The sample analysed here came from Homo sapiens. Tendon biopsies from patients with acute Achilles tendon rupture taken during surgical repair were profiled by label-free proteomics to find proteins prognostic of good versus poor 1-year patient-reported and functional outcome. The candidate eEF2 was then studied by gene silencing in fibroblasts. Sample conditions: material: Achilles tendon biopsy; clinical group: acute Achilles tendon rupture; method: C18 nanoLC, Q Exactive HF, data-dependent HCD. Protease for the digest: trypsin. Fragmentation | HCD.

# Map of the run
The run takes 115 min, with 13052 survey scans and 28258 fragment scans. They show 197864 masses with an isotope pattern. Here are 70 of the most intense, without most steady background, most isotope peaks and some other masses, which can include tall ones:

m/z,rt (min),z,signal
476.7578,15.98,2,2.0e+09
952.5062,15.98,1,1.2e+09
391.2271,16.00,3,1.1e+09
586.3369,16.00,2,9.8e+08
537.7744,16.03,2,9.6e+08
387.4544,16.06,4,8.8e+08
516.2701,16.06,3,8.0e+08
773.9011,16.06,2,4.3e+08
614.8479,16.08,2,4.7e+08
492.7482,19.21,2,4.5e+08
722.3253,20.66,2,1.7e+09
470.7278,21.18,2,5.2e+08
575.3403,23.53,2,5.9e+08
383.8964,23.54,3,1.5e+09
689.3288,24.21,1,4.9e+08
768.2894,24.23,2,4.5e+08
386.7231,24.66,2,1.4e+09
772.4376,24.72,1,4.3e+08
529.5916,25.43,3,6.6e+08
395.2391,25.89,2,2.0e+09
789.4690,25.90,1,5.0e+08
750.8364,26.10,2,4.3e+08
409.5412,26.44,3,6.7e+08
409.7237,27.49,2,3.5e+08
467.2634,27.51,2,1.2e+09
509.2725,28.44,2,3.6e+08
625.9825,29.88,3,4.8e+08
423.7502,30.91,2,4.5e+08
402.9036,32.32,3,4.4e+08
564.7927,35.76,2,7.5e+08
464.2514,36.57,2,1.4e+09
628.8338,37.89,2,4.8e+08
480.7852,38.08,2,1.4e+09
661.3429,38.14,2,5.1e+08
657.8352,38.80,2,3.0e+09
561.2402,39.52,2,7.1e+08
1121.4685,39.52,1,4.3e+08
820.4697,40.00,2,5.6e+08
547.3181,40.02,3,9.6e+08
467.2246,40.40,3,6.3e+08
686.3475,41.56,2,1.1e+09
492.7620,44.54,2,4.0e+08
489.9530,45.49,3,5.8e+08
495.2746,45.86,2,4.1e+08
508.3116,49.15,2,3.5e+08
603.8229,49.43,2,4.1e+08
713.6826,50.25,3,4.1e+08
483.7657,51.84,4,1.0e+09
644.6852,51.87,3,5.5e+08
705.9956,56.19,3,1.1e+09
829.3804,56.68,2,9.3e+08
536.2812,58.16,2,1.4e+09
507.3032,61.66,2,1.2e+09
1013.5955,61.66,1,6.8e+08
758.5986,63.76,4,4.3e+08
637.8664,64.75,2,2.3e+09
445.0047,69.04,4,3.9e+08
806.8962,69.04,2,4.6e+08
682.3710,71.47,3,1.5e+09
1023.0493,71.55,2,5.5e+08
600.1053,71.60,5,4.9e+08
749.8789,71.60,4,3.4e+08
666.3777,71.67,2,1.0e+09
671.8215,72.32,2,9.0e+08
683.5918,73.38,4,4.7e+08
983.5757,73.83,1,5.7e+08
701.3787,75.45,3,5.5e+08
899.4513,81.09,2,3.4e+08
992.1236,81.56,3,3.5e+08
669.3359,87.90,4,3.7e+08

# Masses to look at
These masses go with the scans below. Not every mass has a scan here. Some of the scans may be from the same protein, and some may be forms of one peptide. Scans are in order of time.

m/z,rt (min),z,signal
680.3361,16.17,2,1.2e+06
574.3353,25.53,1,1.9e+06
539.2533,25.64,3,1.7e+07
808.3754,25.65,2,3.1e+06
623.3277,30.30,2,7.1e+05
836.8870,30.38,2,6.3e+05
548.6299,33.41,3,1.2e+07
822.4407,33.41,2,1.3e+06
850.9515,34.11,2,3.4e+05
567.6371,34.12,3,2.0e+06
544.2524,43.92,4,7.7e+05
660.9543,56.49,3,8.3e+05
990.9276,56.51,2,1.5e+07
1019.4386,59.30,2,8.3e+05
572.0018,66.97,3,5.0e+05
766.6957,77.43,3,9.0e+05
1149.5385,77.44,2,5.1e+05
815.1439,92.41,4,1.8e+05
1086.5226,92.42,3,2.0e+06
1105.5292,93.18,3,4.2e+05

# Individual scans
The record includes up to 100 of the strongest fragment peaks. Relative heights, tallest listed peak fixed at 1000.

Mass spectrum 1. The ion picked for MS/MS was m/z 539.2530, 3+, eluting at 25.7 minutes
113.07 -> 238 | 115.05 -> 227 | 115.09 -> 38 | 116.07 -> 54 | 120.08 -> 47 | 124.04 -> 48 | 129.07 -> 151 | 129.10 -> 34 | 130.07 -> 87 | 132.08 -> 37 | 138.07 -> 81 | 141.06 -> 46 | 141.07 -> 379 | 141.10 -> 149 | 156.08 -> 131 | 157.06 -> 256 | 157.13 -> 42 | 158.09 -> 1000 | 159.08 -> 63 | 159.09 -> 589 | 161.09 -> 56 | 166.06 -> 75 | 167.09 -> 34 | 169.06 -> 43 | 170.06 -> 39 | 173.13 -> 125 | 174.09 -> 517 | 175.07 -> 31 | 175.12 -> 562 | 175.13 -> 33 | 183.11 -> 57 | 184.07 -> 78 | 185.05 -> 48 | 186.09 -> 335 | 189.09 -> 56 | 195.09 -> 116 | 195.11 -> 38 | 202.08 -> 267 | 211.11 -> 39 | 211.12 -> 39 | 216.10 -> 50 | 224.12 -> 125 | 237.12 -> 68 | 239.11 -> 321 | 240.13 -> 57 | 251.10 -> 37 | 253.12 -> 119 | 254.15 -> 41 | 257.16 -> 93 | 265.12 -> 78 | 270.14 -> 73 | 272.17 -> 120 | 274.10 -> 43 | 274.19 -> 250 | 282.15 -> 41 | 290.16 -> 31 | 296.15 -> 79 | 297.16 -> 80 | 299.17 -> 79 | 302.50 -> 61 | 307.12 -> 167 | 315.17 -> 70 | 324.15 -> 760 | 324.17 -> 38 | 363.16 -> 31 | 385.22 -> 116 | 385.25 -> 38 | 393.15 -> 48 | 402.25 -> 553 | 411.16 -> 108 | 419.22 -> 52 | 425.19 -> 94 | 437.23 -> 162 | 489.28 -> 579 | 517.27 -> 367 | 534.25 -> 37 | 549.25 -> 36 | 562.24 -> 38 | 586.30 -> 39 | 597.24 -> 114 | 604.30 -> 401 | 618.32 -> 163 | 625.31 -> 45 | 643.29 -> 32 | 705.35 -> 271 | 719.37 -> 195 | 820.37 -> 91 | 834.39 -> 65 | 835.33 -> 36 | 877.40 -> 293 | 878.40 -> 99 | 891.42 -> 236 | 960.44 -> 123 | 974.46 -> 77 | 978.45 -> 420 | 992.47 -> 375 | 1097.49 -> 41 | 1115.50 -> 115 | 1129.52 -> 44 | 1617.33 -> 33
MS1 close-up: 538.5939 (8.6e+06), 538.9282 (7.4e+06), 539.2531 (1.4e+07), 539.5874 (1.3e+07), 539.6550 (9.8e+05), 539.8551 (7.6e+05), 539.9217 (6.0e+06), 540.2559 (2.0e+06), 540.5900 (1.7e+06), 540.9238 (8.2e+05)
Peak labels: y(1) +R at 175.12, y(2) +V at 274.19, y(3) +Q at 402.25, y(4) +D at 517.27, y(5) +S at 604.30, y(6) +T at 705.35, y(7) +D at 820.37, y(8) +G at 877.40, y(9) +T at 978.45, y(10) +H at 1115.50, b(2) +NS at 202.08, b(3) +L at 315.17, y(1)-NH3 at 158.09, y(2)-NH3 at 257.16, y(3)-NH3 at 385.22, y(5)-H2O at 586.30, y(9)-H2O at 960.44, y(10)-H2O at 1097.49, y(10)-H2O++ at 549.25, b(2)-H2O at 184.07, b(2)-NH3 at 185.05, b(3)-H2O at 297.16, a(2) at 174.09, int(TG-H2O) at 141.07, int(TG) at 159.08, int(TS-CO) at 161.09, int(TS) at 189.09, int(HT-CO) at 211.12, int(HT) at 239.11, int(TGD) at 274.10, int(WH-CO) at 296.15, int(WH) at 324.15, int(HTGD) at 411.16, int(WHT) at 425.19, int(LWH) at 437.23, imm W at 159.09
Putative peptide: NSLWHTGDTSDQVR
Confidence in the match: 99%
Protein: Thrombospondin-4 (THBS4, P35443)

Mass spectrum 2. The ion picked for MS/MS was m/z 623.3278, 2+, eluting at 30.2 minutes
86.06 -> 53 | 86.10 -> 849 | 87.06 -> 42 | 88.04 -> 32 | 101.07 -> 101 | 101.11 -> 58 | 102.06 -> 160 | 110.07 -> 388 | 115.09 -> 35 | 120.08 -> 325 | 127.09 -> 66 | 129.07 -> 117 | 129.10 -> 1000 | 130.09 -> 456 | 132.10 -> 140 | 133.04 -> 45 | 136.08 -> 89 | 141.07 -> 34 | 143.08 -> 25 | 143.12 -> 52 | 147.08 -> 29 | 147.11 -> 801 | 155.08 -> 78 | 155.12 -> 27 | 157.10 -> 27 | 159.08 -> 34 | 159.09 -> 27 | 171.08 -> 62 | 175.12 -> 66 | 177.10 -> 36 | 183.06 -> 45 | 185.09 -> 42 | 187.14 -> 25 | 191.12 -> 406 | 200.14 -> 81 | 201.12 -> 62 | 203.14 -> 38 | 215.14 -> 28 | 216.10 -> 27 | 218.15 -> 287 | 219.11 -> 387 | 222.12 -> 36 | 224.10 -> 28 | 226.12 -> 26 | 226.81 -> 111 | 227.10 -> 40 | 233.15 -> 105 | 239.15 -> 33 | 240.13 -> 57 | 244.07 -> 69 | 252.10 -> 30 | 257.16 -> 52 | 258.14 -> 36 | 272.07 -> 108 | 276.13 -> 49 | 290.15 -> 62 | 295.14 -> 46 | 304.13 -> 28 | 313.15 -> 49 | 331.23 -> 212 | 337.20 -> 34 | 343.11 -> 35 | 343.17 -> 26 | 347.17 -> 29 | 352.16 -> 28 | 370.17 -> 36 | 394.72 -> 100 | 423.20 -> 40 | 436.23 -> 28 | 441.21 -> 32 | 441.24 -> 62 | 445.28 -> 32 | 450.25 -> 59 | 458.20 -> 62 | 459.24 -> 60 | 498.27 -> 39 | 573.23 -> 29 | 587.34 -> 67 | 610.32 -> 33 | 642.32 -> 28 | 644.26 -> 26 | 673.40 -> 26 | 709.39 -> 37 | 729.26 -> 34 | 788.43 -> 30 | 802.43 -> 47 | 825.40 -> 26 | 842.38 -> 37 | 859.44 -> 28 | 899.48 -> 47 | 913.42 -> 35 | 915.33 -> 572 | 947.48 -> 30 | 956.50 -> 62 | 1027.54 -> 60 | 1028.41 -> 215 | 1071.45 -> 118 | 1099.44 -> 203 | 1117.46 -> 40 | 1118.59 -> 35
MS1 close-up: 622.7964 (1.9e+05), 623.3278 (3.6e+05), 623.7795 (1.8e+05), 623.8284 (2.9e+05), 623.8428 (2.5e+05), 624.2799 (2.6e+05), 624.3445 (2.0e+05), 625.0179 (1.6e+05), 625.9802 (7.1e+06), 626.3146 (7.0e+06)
Peak labels: y(1) +I at 132.10, y(2) +T at 233.15, y(4) +PE at 459.24, y(5) +K at 587.34, y(7) +SQ at 802.43, y(8) +P at 899.48, y(8)++ at 450.25, y(9) +G at 956.50, y(10) +A at 1027.54, b(2) +AF at 219.11, b(3) +A at 290.15, b(4) +G at 347.17, y(2)-H2O at 215.14, a(2) at 191.12, int(AGP) at 226.12, int(FAG) at 276.13, int(PSQ-H2O) at 295.14, int(PSQ) at 313.15, int(GPSQ) at 370.17, int(PSQK) at 441.24, imm L/I at 86.10, imm Q at 101.07, imm K at 101.11, imm E at 102.06, imm F at 120.08
Putative peptide: AFAGPSQKPETI
Confidence in the match: 95%
Protein: Thrombospondin-4 (THBS4, P35443)

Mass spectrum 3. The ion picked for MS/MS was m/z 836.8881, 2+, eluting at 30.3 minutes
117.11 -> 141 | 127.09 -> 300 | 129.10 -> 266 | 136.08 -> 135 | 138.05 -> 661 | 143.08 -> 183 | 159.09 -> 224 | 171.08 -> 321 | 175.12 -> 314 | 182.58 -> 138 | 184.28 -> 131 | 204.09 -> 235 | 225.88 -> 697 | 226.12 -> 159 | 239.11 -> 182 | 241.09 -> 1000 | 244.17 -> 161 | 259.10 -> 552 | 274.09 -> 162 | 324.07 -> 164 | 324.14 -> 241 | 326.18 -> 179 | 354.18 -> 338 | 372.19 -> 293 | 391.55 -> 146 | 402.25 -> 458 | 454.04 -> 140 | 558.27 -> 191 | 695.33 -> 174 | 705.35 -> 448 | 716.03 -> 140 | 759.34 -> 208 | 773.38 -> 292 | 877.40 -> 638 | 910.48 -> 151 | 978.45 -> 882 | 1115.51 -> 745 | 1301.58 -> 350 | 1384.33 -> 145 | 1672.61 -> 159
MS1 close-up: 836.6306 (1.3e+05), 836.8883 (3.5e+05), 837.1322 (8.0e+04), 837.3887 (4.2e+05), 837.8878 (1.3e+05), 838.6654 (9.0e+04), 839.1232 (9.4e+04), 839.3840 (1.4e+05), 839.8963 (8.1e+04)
Compared with scan 1, this peptide measures about 57.02 Da heavier. The peaks in common include that scan's y(1), y(3), y(6), y(8), y(9) and y(10). Moved by the same mass: that scan's b(2) to 259.10, b(3) to 372.19.
Peak labels: y(1) +R at 175.12, y(3) +QV at 402.25, y(6) +TSD at 705.35, y(8) +GD at 877.40, y(9) +T at 978.45, y(10) +H at 1115.51, y(11) +W at 1301.58, b(2) +[+57.0215]-NS at 259.10, b(3) +L at 372.19, b(4) +W at 558.27, b(5) +H at 695.33, b(2)-H2O at 241.09, b(3)-H2O at 354.18, int(HT) at 239.11, int(WH) at 324.14, imm W at 159.09
Putative peptide: [+57.0215]-NSLWHTGDTSDQVR
Confidence in the match: 70%
Protein: Thrombospondin-4 (THBS4, P35443), if the peptide is right

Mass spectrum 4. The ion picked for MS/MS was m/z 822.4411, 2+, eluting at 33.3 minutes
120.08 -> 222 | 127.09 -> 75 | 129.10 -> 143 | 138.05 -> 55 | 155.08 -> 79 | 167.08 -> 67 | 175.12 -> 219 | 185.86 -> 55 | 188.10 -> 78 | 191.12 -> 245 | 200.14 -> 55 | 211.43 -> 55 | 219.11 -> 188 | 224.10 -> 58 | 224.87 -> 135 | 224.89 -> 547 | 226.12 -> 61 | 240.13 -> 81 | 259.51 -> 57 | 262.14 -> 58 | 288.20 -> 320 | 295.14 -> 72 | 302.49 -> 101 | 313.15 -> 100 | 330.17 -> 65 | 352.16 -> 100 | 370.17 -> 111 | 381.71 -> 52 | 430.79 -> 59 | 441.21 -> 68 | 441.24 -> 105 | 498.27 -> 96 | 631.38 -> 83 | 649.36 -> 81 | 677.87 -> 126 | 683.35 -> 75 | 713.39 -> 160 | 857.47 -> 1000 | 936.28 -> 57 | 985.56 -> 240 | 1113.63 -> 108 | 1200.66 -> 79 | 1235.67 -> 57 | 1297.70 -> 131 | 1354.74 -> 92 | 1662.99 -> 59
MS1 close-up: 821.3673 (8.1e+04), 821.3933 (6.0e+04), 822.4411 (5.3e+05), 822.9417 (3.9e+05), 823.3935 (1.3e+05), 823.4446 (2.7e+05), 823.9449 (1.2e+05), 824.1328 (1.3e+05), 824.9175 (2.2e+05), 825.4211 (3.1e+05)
Compared with scan 2, this peptide measures about 398.23 Da heavier. The peaks in common include that scan's b(2). Shifted by that mass: scan 2's y(2) to 631.38 (y(5) here), y(4) to 857.47 (y(7) here), y(5) to 985.56 (y(8) here), y(7) to 1200.66 (y(10) here), y(8) to 1297.70 (y(11) here).
Peak labels: y(1) +R at 175.12, y(2) +L at 288.20, y(5) +TIE at 631.38, y(7) +PE at 857.47, y(8) +K at 985.56, y(9) +Q at 1113.63, y(10) +S at 1200.66, y(11) +P at 1297.70, y(11)++ at 649.36, y(12) +G at 1354.74, y(12)++ at 677.87, y(13)++ +A at 713.39, b(2) +AF at 219.11, a(2) at 191.12, int(GP-CO) at 127.09, int(GP) at 155.08, int(AGP) at 226.12, int(PSQ-H2O) at 295.14, int(PSQ) at 313.15, int(GPSQ) at 370.17, int(PSQK) at 441.24, imm F at 120.08
Putative peptide: AFAGPSQKPETIELR
Confidence in the match: 99%
Protein: Thrombospondin-4 (THBS4, P35443)

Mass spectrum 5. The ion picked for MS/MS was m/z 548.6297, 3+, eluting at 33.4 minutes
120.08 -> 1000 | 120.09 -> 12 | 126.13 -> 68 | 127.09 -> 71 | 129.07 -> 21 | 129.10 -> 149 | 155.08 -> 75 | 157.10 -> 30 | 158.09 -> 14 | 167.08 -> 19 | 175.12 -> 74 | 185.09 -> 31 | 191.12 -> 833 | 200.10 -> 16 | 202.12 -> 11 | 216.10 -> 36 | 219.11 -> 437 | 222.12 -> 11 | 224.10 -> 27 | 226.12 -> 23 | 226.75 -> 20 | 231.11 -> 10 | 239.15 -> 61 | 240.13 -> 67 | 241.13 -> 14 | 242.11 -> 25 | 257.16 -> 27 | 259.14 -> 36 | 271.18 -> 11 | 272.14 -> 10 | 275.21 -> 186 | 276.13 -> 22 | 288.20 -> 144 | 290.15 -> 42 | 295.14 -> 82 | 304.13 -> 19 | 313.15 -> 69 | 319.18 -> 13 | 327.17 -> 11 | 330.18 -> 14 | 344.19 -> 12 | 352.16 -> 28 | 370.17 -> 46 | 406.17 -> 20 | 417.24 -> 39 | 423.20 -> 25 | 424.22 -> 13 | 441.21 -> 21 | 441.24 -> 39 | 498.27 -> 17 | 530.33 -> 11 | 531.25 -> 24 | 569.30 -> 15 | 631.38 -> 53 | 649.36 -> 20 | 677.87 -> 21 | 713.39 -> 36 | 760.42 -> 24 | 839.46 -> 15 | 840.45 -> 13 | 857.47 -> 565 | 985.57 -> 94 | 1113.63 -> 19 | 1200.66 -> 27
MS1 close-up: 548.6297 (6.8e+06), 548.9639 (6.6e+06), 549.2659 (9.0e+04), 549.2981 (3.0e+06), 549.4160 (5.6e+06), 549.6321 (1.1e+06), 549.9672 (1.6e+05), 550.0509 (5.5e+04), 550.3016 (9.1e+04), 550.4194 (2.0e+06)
The same neutral mass as scan 4, at another charge and at about the same time. Recurring here: that scan's y(5), y(7), y(8), y(9), y(10), y(11)++, y(12)++ and y(13)++.
Peak labels: y(1) +R at 175.12, y(2) +L at 288.20, y(3) +E at 417.24, y(4) +I at 530.33, y(5) +T at 631.38, y(6) +E at 760.42, y(7) +P at 857.47, y(8) +K at 985.57, y(9) +Q at 1113.63, y(10) +S at 1200.66, y(11)++ +P at 649.36, y(12)++ +G at 677.87, y(13)++ +A at 713.39, b(2) +AF at 219.11, b(3) +A at 290.15, b(6) +GPS at 531.25, y(1)-NH3 at 158.09, y(2)-NH3 at 271.18, y(7)-H2O at 839.46, y(7)-NH3 at 840.45, b(3)-H2O at 272.14, a(2) at 191.12, int(GP-CO) at 127.09, int(AG) at 129.07, int(GP) at 155.08, int(PS-CO) at 157.10, int(PS-H2O) at 167.08, int(PS) at 185.09, int(SQ) at 216.10, int(GPS-H2O) at 224.10, int(AGP) at 226.12, int(GPS) at 242.11, int(QK) at 257.16, int(FAG) at 276.13, int(PSQ-H2O) at 295.14, int(PSQ) at 313.15, int(SQK) at 344.19, int(GPSQ) at 370.17, int(PSQK) at 441.24, imm F at 120.08
Putative peptide: AFAGPSQKPETIELR
Confidence in the match: 99%
Protein: Thrombospondin-4 (THBS4, P35443)

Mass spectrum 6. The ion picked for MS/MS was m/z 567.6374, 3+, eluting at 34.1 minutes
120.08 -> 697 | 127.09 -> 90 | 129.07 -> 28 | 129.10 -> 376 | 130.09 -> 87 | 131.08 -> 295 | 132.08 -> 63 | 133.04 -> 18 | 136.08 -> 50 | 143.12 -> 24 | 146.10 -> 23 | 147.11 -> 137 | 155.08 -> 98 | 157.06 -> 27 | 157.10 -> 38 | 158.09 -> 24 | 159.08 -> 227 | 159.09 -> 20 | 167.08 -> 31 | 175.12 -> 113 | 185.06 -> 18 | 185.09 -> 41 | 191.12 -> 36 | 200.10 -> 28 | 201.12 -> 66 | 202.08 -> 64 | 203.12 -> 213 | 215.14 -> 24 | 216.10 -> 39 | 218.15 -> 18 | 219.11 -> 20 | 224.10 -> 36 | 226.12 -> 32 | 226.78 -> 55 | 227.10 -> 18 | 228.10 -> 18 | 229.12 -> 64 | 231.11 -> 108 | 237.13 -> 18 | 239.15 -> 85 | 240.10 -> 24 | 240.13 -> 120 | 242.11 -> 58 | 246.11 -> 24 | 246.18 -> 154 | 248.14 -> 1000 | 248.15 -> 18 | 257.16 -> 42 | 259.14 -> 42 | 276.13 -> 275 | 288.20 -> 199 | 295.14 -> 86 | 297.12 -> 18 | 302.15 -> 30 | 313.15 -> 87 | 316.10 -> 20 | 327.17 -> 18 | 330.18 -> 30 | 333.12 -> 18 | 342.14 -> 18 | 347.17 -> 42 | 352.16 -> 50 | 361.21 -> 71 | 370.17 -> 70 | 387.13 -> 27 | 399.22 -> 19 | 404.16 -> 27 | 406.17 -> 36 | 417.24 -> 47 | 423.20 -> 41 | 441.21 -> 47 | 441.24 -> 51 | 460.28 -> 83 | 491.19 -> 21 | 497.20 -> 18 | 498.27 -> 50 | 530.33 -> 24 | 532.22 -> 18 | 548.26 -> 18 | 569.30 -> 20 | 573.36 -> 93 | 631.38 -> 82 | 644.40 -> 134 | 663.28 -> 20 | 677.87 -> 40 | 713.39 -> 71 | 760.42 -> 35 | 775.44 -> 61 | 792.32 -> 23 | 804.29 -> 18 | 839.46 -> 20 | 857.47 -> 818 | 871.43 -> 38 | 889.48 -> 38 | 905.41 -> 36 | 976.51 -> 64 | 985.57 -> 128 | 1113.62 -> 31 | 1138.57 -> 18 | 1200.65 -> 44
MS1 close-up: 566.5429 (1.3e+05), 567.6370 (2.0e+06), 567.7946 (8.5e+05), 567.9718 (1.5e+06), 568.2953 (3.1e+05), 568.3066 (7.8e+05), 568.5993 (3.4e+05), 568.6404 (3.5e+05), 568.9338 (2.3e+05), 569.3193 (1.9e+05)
Compared with scan 4, this peptide measures about 57.02 Da heavier. The peaks in common include scan 4's y(2), y(5), y(7), y(8), y(9), y(10), y(12)++ and y(13)++. Moved by the same mass: that scan's b(2) to 276.13.
Peak labels: y(1) +R at 175.12, y(2) +L at 288.20, y(3) +E at 417.24, y(4) +I at 530.33, y(5) +T at 631.38, y(6) +E at 760.42, y(7) +P at 857.47, y(8) +K at 985.57, y(9) +Q at 1113.62, y(10) +S at 1200.65, y(12)++ +GP at 677.87, y(13)++ +A at 713.39, b(1) +[+57.0215]-A at 129.07, b(2) +F at 276.13, b(3) +A at 347.17, y(1)-NH3 at 158.09, y(7)-H2O at 839.46, a(2) at 248.14, int(GP-CO) at 127.09, int(GP) at 155.08, int(PS-CO) at 157.10, int(PS-H2O) at 167.08, int(PS) at 185.09, int(FA-CO) at 191.12, int(TI) at 215.14, int(SQ) at 216.10, int(FA) at 219.11, int(GPS-H2O) at 224.10, int(AGP) at 226.12, int(PE) at 227.10, int(GPS) at 242.11, int(QK) at 257.16, int(PSQ-H2O) at 295.14, int(PSQ) at 313.15, int(GPSQ) at 370.17, int(PSQK) at 441.24, imm F at 120.08
Putative peptide: [+57.0215]-AFAGPSQKPETIELR
Confidence in the match: 85%
Protein: Thrombospondin-4 (THBS4, P35443)

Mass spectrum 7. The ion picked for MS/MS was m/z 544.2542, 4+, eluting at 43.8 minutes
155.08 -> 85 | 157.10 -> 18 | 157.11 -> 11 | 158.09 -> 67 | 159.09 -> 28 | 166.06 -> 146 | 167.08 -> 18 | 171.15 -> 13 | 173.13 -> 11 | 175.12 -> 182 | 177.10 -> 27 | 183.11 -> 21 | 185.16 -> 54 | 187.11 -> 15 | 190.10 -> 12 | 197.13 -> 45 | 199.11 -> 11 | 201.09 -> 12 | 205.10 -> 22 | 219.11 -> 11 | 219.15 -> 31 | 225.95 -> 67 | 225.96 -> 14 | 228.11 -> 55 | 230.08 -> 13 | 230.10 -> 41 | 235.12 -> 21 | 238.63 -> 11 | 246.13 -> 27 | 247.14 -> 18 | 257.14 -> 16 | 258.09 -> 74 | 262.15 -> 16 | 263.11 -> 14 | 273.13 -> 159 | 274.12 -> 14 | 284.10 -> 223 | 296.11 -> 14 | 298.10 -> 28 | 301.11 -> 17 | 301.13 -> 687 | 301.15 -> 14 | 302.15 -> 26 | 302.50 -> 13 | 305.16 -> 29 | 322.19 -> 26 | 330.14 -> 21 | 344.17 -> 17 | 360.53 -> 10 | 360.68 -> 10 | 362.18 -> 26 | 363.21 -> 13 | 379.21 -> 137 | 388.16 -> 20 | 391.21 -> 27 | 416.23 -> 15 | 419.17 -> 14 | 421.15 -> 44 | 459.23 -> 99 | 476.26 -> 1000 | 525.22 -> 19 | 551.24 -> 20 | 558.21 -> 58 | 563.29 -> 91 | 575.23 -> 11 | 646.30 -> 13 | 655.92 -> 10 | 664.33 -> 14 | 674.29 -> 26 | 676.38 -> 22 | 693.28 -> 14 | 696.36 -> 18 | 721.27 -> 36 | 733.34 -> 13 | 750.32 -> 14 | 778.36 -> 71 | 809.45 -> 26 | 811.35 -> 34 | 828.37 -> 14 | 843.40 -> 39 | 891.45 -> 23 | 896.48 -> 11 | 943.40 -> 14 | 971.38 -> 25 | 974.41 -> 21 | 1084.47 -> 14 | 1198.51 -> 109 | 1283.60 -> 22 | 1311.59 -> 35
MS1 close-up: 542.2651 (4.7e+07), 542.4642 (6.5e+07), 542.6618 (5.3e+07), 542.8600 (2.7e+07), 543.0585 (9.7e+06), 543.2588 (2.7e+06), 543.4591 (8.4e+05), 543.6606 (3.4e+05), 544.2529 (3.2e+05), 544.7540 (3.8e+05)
Peak labels: y(1) +R at 175.12, y(2) +F at 322.19, y(3) +G at 379.21, y(4) +P at 476.26, y(4)++ at 238.63, y(5) +S at 563.29, y(6) +L at 676.38, b(2) +YH at 301.13, b(4) +PC[+57.0215] at 558.21, b(5) +Y at 721.27, b(8) +PGV at 974.41, y(1)-H2O at 157.11, y(1)-NH3 at 158.09, y(2)-NH3 at 305.16, y(3)-NH3 at 362.18, y(4)-NH3 at 459.23, a(2) at 273.13, a(5) at 693.28, int(PG) at 155.08, int(GV) at 157.10, int(GF-CO) at 177.10, int(GF) at 205.10, int(PC[+57.0215]-CO) at 230.10, int(HP) at 235.12, int(C[+57.0215]I-CO) at 246.13, int(PC[+57.0215]) at 258.09, int(C[+57.0215]I) at 274.12, int(HC[+57.0215]) at 298.10, int(PGF) at 302.15, int(C[+57.0215]IN) at 388.16, int(PGVH) at 391.21, int(PC[+57.0215]Y) at 421.15, int(HC[+57.0215]IN) at 525.22, int(PGVHC[+57.0215]) at 551.24, int(PC[+57.0215]YPG) at 575.23, int(PGVHC[+57.0215]I) at 664.33, int(PC[+57.0215]YPGV) at 674.29
Putative peptide: YHPC[+57.0215]YPGVHC[+57.0215]INLSPGFR
Confidence in the match: 90%
Protein: Thrombospondin-4 (THBS4, P35443)

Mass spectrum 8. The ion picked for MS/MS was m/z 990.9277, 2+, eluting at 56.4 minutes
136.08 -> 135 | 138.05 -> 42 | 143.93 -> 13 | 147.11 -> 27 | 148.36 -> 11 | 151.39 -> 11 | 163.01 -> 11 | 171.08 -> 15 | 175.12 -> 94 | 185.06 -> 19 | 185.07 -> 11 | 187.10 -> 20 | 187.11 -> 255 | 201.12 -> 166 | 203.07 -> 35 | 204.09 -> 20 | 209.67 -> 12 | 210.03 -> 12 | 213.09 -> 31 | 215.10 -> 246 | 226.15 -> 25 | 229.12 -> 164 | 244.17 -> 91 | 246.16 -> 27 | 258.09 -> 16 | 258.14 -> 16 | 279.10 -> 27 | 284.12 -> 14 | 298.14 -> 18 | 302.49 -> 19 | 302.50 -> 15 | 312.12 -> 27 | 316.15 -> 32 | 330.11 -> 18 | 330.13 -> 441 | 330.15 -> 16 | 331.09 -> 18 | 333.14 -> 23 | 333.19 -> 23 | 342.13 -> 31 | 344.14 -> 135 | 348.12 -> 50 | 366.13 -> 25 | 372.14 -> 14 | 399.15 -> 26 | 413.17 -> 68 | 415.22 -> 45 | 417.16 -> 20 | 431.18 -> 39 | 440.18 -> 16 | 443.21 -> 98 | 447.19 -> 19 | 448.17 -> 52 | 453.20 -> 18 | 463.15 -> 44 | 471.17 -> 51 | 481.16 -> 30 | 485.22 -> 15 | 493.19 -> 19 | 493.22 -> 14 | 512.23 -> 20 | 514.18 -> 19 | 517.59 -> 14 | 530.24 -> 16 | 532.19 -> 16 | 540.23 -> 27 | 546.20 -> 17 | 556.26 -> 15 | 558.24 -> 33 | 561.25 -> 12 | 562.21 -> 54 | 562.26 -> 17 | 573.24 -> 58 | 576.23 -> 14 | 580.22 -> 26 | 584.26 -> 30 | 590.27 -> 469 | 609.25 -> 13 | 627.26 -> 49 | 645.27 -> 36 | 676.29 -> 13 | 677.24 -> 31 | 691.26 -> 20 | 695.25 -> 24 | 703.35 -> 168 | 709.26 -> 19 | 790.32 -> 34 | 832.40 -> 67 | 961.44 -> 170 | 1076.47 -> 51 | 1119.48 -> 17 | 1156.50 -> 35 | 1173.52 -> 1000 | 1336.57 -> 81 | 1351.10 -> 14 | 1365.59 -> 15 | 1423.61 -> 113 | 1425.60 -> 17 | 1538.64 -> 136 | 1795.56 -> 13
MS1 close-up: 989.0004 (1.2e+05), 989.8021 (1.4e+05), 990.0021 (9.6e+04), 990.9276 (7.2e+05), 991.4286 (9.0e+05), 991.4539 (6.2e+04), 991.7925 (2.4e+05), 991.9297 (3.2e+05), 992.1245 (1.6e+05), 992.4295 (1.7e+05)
Peak labels: y(1) +R at 175.12, y(2) +A at 246.16, y(3) +S at 333.19, y(4) +C[+57.0215] at 493.22, y(5) +P at 590.27, y(6) +L at 703.35, y(7) +E at 832.40, y(8) +E at 961.44, y(9) +D at 1076.47, y(10) +P at 1173.52, y(11) +Y at 1336.57, y(12) +S at 1423.61, y(13) +D at 1538.64, b(2) +DV at 215.10, b(3) +D at 330.13, b(4) +I at 443.21, b(5) +D at 558.24, b(6) +S at 645.27, y(5)-NH3 at 573.24, y(10)-NH3 at 1156.50, b(3)-H2O at 312.12, b(5)-H2O at 540.23, b(6)-H2O at 627.26, b(7)-H2O at 790.32, a(2) at 187.11, a(4) at 415.22, a(5) at 530.24, int(DS-H2O) at 185.06, int(DI-CO) at 201.12, int(DS) at 203.07, int(PD) at 213.09, int(DI) at 229.12, int(PC[+57.0215]) at 258.09, int(IDS-H2O) at 298.14, int(IDS) at 316.15, int(PDE) at 342.13, int(DID) at 344.14, int(DSY-H2O) at 348.12, int(DSY) at 366.13, int(DIDS) at 431.18, int(PDEE) at 471.17, int(PDEEL) at 584.26, imm Y at 136.08
Putative peptide: DVDIDSYPDEELPC[+57.0215]SAR
Confidence in the match: 99%
Protein: Thrombospondin-4 (THBS4, P35443)

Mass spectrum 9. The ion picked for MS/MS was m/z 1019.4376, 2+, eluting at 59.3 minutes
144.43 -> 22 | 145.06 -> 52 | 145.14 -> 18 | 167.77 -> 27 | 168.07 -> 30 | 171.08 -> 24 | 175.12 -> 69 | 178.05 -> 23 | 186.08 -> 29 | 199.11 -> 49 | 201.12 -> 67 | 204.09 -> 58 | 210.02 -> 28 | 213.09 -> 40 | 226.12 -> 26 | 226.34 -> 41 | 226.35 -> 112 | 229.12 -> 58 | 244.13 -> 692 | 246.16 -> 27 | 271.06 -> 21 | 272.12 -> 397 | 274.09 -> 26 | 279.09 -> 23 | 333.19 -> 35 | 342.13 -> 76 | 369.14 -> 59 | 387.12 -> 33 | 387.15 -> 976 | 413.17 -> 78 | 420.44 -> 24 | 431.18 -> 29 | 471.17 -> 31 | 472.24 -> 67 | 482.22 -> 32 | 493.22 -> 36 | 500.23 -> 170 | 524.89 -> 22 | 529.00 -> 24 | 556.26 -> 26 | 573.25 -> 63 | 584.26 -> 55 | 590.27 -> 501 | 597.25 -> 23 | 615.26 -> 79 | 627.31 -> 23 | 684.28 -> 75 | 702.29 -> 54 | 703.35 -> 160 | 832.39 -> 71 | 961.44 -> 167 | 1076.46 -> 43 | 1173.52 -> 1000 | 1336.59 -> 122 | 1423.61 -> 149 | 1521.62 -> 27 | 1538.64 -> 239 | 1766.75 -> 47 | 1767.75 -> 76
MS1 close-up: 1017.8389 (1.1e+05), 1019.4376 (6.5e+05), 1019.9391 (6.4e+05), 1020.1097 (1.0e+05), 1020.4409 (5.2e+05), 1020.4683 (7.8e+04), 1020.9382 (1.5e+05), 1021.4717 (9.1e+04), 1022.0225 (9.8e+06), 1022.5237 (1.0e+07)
Against scan 8, this peptide measures about 57.02 Da heavier. Shared peaks include scan 8's y(6), y(7), y(8), y(9), y(10), y(11), y(12) and y(13). Shifted by that mass: that scan's b(2) to 272.12, b(3) to 387.15, b(4) to 500.23, b(5) to 615.26, b(6) to 702.29.
Peak labels: y(1) +R at 175.12, y(2) +A at 246.16, y(3) +S at 333.19, y(4) +C[+57.0215] at 493.22, y(5) +P at 590.27, y(6) +L at 703.35, y(7) +E at 832.39, y(8) +E at 961.44, y(9) +D at 1076.46, y(10) +P at 1173.52, y(11) +Y at 1336.59, y(12) +S at 1423.61, y(13) +D at 1538.64, y(15) +DI at 1766.75, b(2) +[+57.0215]-DV at 272.12, b(3) +D at 387.15, b(4) +I at 500.23, b(5) +D at 615.26, b(6) +S at 702.29, y(5)-NH3 at 573.25, y(13)-NH3 at 1521.62, b(3)-H2O at 369.14, b(4)-H2O at 482.22, b(5)-H2O at 597.25, b(6)-H2O at 684.28, a(1) at 145.06, a(2) at 244.13, a(4) at 472.24, int(DI-CO) at 201.12, int(PD) at 213.09, int(DI) at 229.12, int(PDE) at 342.13, int(DIDS) at 431.18, int(PDEE) at 471.17, int(PDEEL) at 584.26, y(15) M+1 at 1767.75
Putative peptide: [+57.0215]-DVDIDSYPDEELPC[+57.0215]SAR
Confidence in the match: 60%
Alternatives: D[+57.0215]VDIDSYPDEELPC[+57.0215]SAR (confidence 10%)
The doubt is over which residue is modified.
Protein: Thrombospondin-4 (THBS4, P35443), if the peptide is right

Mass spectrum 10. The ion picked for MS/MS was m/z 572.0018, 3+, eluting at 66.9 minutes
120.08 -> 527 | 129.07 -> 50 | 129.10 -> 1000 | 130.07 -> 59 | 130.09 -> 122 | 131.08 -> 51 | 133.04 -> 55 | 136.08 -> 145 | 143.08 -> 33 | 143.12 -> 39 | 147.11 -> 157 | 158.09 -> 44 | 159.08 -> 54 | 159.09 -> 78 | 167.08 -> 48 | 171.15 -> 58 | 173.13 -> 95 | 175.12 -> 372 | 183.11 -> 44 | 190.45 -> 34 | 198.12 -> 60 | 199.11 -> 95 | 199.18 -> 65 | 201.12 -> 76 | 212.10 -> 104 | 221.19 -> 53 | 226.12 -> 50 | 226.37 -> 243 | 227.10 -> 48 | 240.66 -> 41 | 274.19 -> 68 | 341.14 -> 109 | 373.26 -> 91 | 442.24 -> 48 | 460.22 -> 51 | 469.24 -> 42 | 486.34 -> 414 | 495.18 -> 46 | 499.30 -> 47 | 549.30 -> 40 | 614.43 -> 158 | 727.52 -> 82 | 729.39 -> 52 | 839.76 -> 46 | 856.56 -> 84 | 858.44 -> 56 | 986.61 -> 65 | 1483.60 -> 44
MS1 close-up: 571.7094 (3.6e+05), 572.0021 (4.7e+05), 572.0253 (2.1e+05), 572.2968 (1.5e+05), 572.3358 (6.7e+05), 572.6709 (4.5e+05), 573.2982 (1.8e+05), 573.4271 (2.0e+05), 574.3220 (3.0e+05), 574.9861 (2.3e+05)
Peak labels: y(1) +R at 175.12, y(2) +V at 274.19, y(3) +V at 373.26, y(4) +L at 486.34, y(5) +K at 614.43, y(6) +L at 727.52, y(7) +E at 856.56, b(4) at 469.24, b(6) +FL at 729.39, b(7) +E at 858.44, y(1)-NH3 at 158.09, b(4)-H2O++ at 226.12, int(PQD) at 341.14, imm F at 120.08
Putative peptide: KPQDFLEELKLVVR
Confidence in the match: 99%
Protein: Thrombospondin-4 (THBS4, P35443)

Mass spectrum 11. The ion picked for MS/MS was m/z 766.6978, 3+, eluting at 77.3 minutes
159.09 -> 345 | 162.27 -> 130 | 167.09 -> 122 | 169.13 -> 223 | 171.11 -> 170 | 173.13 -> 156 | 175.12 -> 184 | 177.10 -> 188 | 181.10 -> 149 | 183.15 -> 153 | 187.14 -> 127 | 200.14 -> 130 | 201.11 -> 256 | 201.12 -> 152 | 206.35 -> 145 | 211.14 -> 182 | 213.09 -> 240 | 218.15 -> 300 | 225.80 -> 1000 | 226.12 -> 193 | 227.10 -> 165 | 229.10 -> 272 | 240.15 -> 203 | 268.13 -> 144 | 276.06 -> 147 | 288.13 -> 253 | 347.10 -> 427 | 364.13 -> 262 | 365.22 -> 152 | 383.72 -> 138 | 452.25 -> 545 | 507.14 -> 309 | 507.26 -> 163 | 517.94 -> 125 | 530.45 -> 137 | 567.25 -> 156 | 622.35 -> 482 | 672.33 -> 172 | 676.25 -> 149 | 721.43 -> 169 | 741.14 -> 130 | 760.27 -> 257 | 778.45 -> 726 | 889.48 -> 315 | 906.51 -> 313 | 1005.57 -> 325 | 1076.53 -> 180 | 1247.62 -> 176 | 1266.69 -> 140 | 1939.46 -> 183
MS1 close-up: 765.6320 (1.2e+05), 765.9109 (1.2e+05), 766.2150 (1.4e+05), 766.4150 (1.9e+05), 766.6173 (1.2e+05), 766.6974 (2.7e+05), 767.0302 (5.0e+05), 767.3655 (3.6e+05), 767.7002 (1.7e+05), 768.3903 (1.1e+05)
Peak labels: y(2) +AK at 218.15, y(3) +F at 365.22, y(4) +S at 452.25, y(6) +GI at 622.35, y(7) +V at 721.43, y(8) +G at 778.45, y(9) +Q at 906.51, y(10) +V at 1005.57, b(2) +C[+57.0215]D at 276.06, b(3) +A at 347.10, b(4) +C[+57.0215] at 507.14, b(7) +PVG at 760.27, y(2)-H2O at 200.14, y(2)-NH3 at 201.12, y(9)-NH3 at 889.48
Putative peptide: C[+57.0215]DAC[+57.0215]PVGFTGPMVQGVGISFAK
Confidence in the match: 99%
Protein: Thrombospondin-4 (THBS4, P35443)

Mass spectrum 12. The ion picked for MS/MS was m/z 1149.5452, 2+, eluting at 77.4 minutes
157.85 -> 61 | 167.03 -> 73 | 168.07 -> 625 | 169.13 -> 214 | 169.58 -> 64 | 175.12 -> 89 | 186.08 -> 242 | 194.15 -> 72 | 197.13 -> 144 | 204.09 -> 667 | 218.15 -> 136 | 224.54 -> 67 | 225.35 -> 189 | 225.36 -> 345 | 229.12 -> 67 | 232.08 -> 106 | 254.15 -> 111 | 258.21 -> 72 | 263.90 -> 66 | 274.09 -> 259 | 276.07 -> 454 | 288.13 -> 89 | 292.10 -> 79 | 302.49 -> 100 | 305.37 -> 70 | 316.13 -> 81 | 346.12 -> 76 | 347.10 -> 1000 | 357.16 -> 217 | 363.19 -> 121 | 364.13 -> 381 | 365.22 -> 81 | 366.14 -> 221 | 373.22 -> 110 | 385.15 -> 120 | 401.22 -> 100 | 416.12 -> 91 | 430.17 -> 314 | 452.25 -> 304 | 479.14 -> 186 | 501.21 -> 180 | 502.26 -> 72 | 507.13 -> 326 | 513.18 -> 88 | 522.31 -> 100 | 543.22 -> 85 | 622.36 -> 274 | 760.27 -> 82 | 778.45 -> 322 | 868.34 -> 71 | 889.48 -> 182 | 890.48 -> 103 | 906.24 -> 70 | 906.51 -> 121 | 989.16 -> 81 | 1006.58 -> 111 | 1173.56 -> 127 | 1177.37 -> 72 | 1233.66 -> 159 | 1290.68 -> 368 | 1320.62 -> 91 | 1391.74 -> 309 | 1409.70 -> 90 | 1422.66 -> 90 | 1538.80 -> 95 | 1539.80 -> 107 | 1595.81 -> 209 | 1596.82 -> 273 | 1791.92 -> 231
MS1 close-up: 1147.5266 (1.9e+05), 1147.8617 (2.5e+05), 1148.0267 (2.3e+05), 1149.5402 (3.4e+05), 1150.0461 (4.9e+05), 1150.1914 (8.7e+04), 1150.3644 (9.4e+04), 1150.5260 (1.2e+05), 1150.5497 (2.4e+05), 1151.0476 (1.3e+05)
Same neutral mass as scan 11, in a different charge state and at about the same time. The peaks in common include that scan's b(4), b(7), y(2), y(3), y(4), y(6), y(8) and y(9).
Peak labels: y(2) +AK at 218.15, y(3) +F at 365.22, y(4) +S at 452.25, y(6) +GI at 622.36, y(8) +GV at 778.45, y(9) +Q at 906.51, y(12) +PMV at 1233.66, y(13) +G at 1290.68, y(14) +T at 1391.74, y(15) +F at 1538.80, y(16) +G at 1595.81, b(2) +C[+57.0215]D at 276.07, b(3) +A at 347.10, b(4) +C[+57.0215] at 507.13, b(7) +PVG at 760.27, y(9)-NH3 at 889.48, a(4) at 479.14, int(PVG) at 254.15, int(C[+57.0215]PV) at 357.16, int(PVGF) at 401.22, int(PVGFT) at 502.26, y(15) M+1 at 1539.80, y(16) M+1 at 1596.82
Putative peptide: C[+57.0215]DAC[+57.0215]PVGFTGPMVQGVGISFAK
Confidence in the match: 99%
Protein: Thrombospondin-4 (THBS4, P35443)

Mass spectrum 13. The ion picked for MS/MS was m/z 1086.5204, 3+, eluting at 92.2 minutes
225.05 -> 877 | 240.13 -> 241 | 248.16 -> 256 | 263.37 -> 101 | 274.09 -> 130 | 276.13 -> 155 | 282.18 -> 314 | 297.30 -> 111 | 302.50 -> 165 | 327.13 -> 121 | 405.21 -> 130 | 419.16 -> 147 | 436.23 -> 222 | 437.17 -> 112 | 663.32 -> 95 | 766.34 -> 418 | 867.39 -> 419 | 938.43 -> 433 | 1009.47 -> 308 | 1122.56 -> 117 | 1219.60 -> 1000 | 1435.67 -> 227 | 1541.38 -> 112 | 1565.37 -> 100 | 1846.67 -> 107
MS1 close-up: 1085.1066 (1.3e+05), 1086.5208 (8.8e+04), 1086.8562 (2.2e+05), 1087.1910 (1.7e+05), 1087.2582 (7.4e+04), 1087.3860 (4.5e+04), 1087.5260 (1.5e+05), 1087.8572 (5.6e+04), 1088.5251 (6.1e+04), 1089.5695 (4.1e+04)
Peak labels: y(3) +FNR at 436.23, y(4)++ +D at 276.13, y(7) +GTG at 766.34, y(8) +T at 867.39, y(9) +A at 938.43, y(10) +A at 1009.47, y(11) +L at 1122.56, y(12) +P at 1219.60, y(14) +SE at 1435.67, b(4) at 405.21, b(3)-H2O at 240.13, int(PLA) at 282.18
Putative peptide: GSLFQVASLQDC[+57.0215]FLQQSEPLAATGTGDFNR
Confidence in the match: 90%
Protein: Thrombospondin-4 (THBS4, P35443)

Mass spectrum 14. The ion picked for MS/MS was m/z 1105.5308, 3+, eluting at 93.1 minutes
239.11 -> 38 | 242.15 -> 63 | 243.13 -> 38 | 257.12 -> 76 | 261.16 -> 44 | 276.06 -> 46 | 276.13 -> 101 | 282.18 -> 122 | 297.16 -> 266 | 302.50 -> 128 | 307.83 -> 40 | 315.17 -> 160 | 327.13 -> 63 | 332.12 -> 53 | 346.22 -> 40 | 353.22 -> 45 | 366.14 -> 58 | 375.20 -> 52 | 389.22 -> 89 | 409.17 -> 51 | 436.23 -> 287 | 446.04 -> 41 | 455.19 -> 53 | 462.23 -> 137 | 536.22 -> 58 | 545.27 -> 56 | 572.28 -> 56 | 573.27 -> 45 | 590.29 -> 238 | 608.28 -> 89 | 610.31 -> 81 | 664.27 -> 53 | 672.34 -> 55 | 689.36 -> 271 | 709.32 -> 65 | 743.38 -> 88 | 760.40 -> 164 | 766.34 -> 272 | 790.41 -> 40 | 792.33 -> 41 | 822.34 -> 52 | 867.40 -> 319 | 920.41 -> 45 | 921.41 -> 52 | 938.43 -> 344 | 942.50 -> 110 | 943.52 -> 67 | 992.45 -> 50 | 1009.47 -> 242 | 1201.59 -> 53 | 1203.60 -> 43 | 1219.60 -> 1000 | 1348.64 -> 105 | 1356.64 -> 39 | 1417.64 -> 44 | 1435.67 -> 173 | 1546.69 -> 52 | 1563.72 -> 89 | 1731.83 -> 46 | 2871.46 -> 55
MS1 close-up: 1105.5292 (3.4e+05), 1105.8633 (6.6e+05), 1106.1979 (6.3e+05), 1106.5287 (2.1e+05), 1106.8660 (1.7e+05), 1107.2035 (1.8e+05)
Against scan 13, the neutral mass is about 57.03 Da heavier. Shared peaks include that scan's y(3), y(4)++, y(7), y(8), y(9), y(10), y(12) and y(14). Shifted by that mass: scan 13's b(4) to 462.23.
Peak labels: y(3) +FNR at 436.23, y(4)++ +D at 276.13, y(5) +G at 608.28, y(6) +T at 709.32, y(7) +G at 766.34, y(8) +T at 867.40, y(9) +A at 938.43, y(10) +A at 1009.47, y(12) +PL at 1219.60, y(12)++ at 610.31, y(13) +E at 1348.64, y(14) +S at 1435.67, y(15) +Q at 1563.72, b(3) +[+57.0215]-GSL at 315.17, b(4) +F at 462.23, b(5) +Q at 590.29, b(6) +V at 689.36, b(7) +A at 760.40, b(11) at 1203.60, y(9)-H2O at 920.41, y(9)-NH3 at 921.41, y(10)-NH3 at 992.45, y(12)-H2O at 1201.59, b(3)-H2O at 297.16, b(5)-H2O at 572.28, b(5)-NH3 at 573.27, b(6)-NH3 at 672.34, b(7)-NH3 at 743.38, b(9)-H2O at 942.50, int(LQ) at 242.15, int(QQ) at 257.12, int(LF) at 261.16, int(DC[+57.0215]) at 276.06, int(PLA) at 282.18, int(PLAA) at 353.22, int(FQV) at 375.20, int(LFQ) at 389.22, int(DC[+57.0215]FL) at 536.22
Putative peptide: [+57.0215]-GSLFQVASLQDC[+57.0215]FLQQSEPLAATGTGDFNR
Confidence in the match: 65%
Protein: Thrombospondin-4 (THBS4, P35443), if the peptide is right

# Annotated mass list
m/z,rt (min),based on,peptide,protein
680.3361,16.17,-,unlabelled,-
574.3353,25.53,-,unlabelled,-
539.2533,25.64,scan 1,NSLWHTGDTSDQVR,THBS4
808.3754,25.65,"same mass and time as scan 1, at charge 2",NSLWHTGDTSDQVR,THBS4
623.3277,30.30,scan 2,AFAGPSQKPETI,THBS4
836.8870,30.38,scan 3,[+57.0215]-NSLWHTGDTSDQVR (uncertain),"THBS4, if the peptide is right"
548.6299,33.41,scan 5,AFAGPSQKPETIELR,THBS4
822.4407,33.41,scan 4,AFAGPSQKPETIELR,THBS4
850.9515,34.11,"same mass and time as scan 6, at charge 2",[+57.0215]-AFAGPSQKPETIELR,THBS4
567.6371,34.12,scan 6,[+57.0215]-AFAGPSQKPETIELR,THBS4
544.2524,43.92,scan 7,YHPC[+57.0215]YPGVHC[+57.0215]INLSPGFR,THBS4
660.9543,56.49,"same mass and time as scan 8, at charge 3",DVDIDSYPDEELPC[+57.0215]SAR,THBS4
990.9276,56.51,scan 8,DVDIDSYPDEELPC[+57.0215]SAR,THBS4
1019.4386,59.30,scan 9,[+57.0215]-DVDIDSYPDEELPC[+57.0215]SAR (uncertain),"THBS4, if the peptide is right"
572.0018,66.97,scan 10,KPQDFLEELKLVVR,THBS4
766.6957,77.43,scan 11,C[+57.0215]DAC[+57.0215]PVGFTGPMVQGVGISFAK,THBS4
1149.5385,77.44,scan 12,C[+57.0215]DAC[+57.0215]PVGFTGPMVQGVGISFAK,THBS4
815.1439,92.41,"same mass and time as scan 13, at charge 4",GSLFQVASLQDC[+57.0215]FLQQSEPLAATGTGDFNR,THBS4
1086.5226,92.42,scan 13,GSLFQVASLQDC[+57.0215]FLQQSEPLAATGTGDFNR,THBS4
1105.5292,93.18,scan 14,[+57.0215]-GSLFQVASLQDC[+57.0215]FLQQSEPLAATGTGDFNR (uncertain),"THBS4, if the peptide is right"

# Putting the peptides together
- Scans 1, 2, 4, 5, 6, 7, 8, 10, 11, 12 and 13: 8 peptides of Thrombospondin-4 (THBS4, P35443). These scans cover residues 159-173, 178-221, 332-371, 464-480 and 851-864 of its 961 residues. Scans 3, 9 and 14 may belong here too.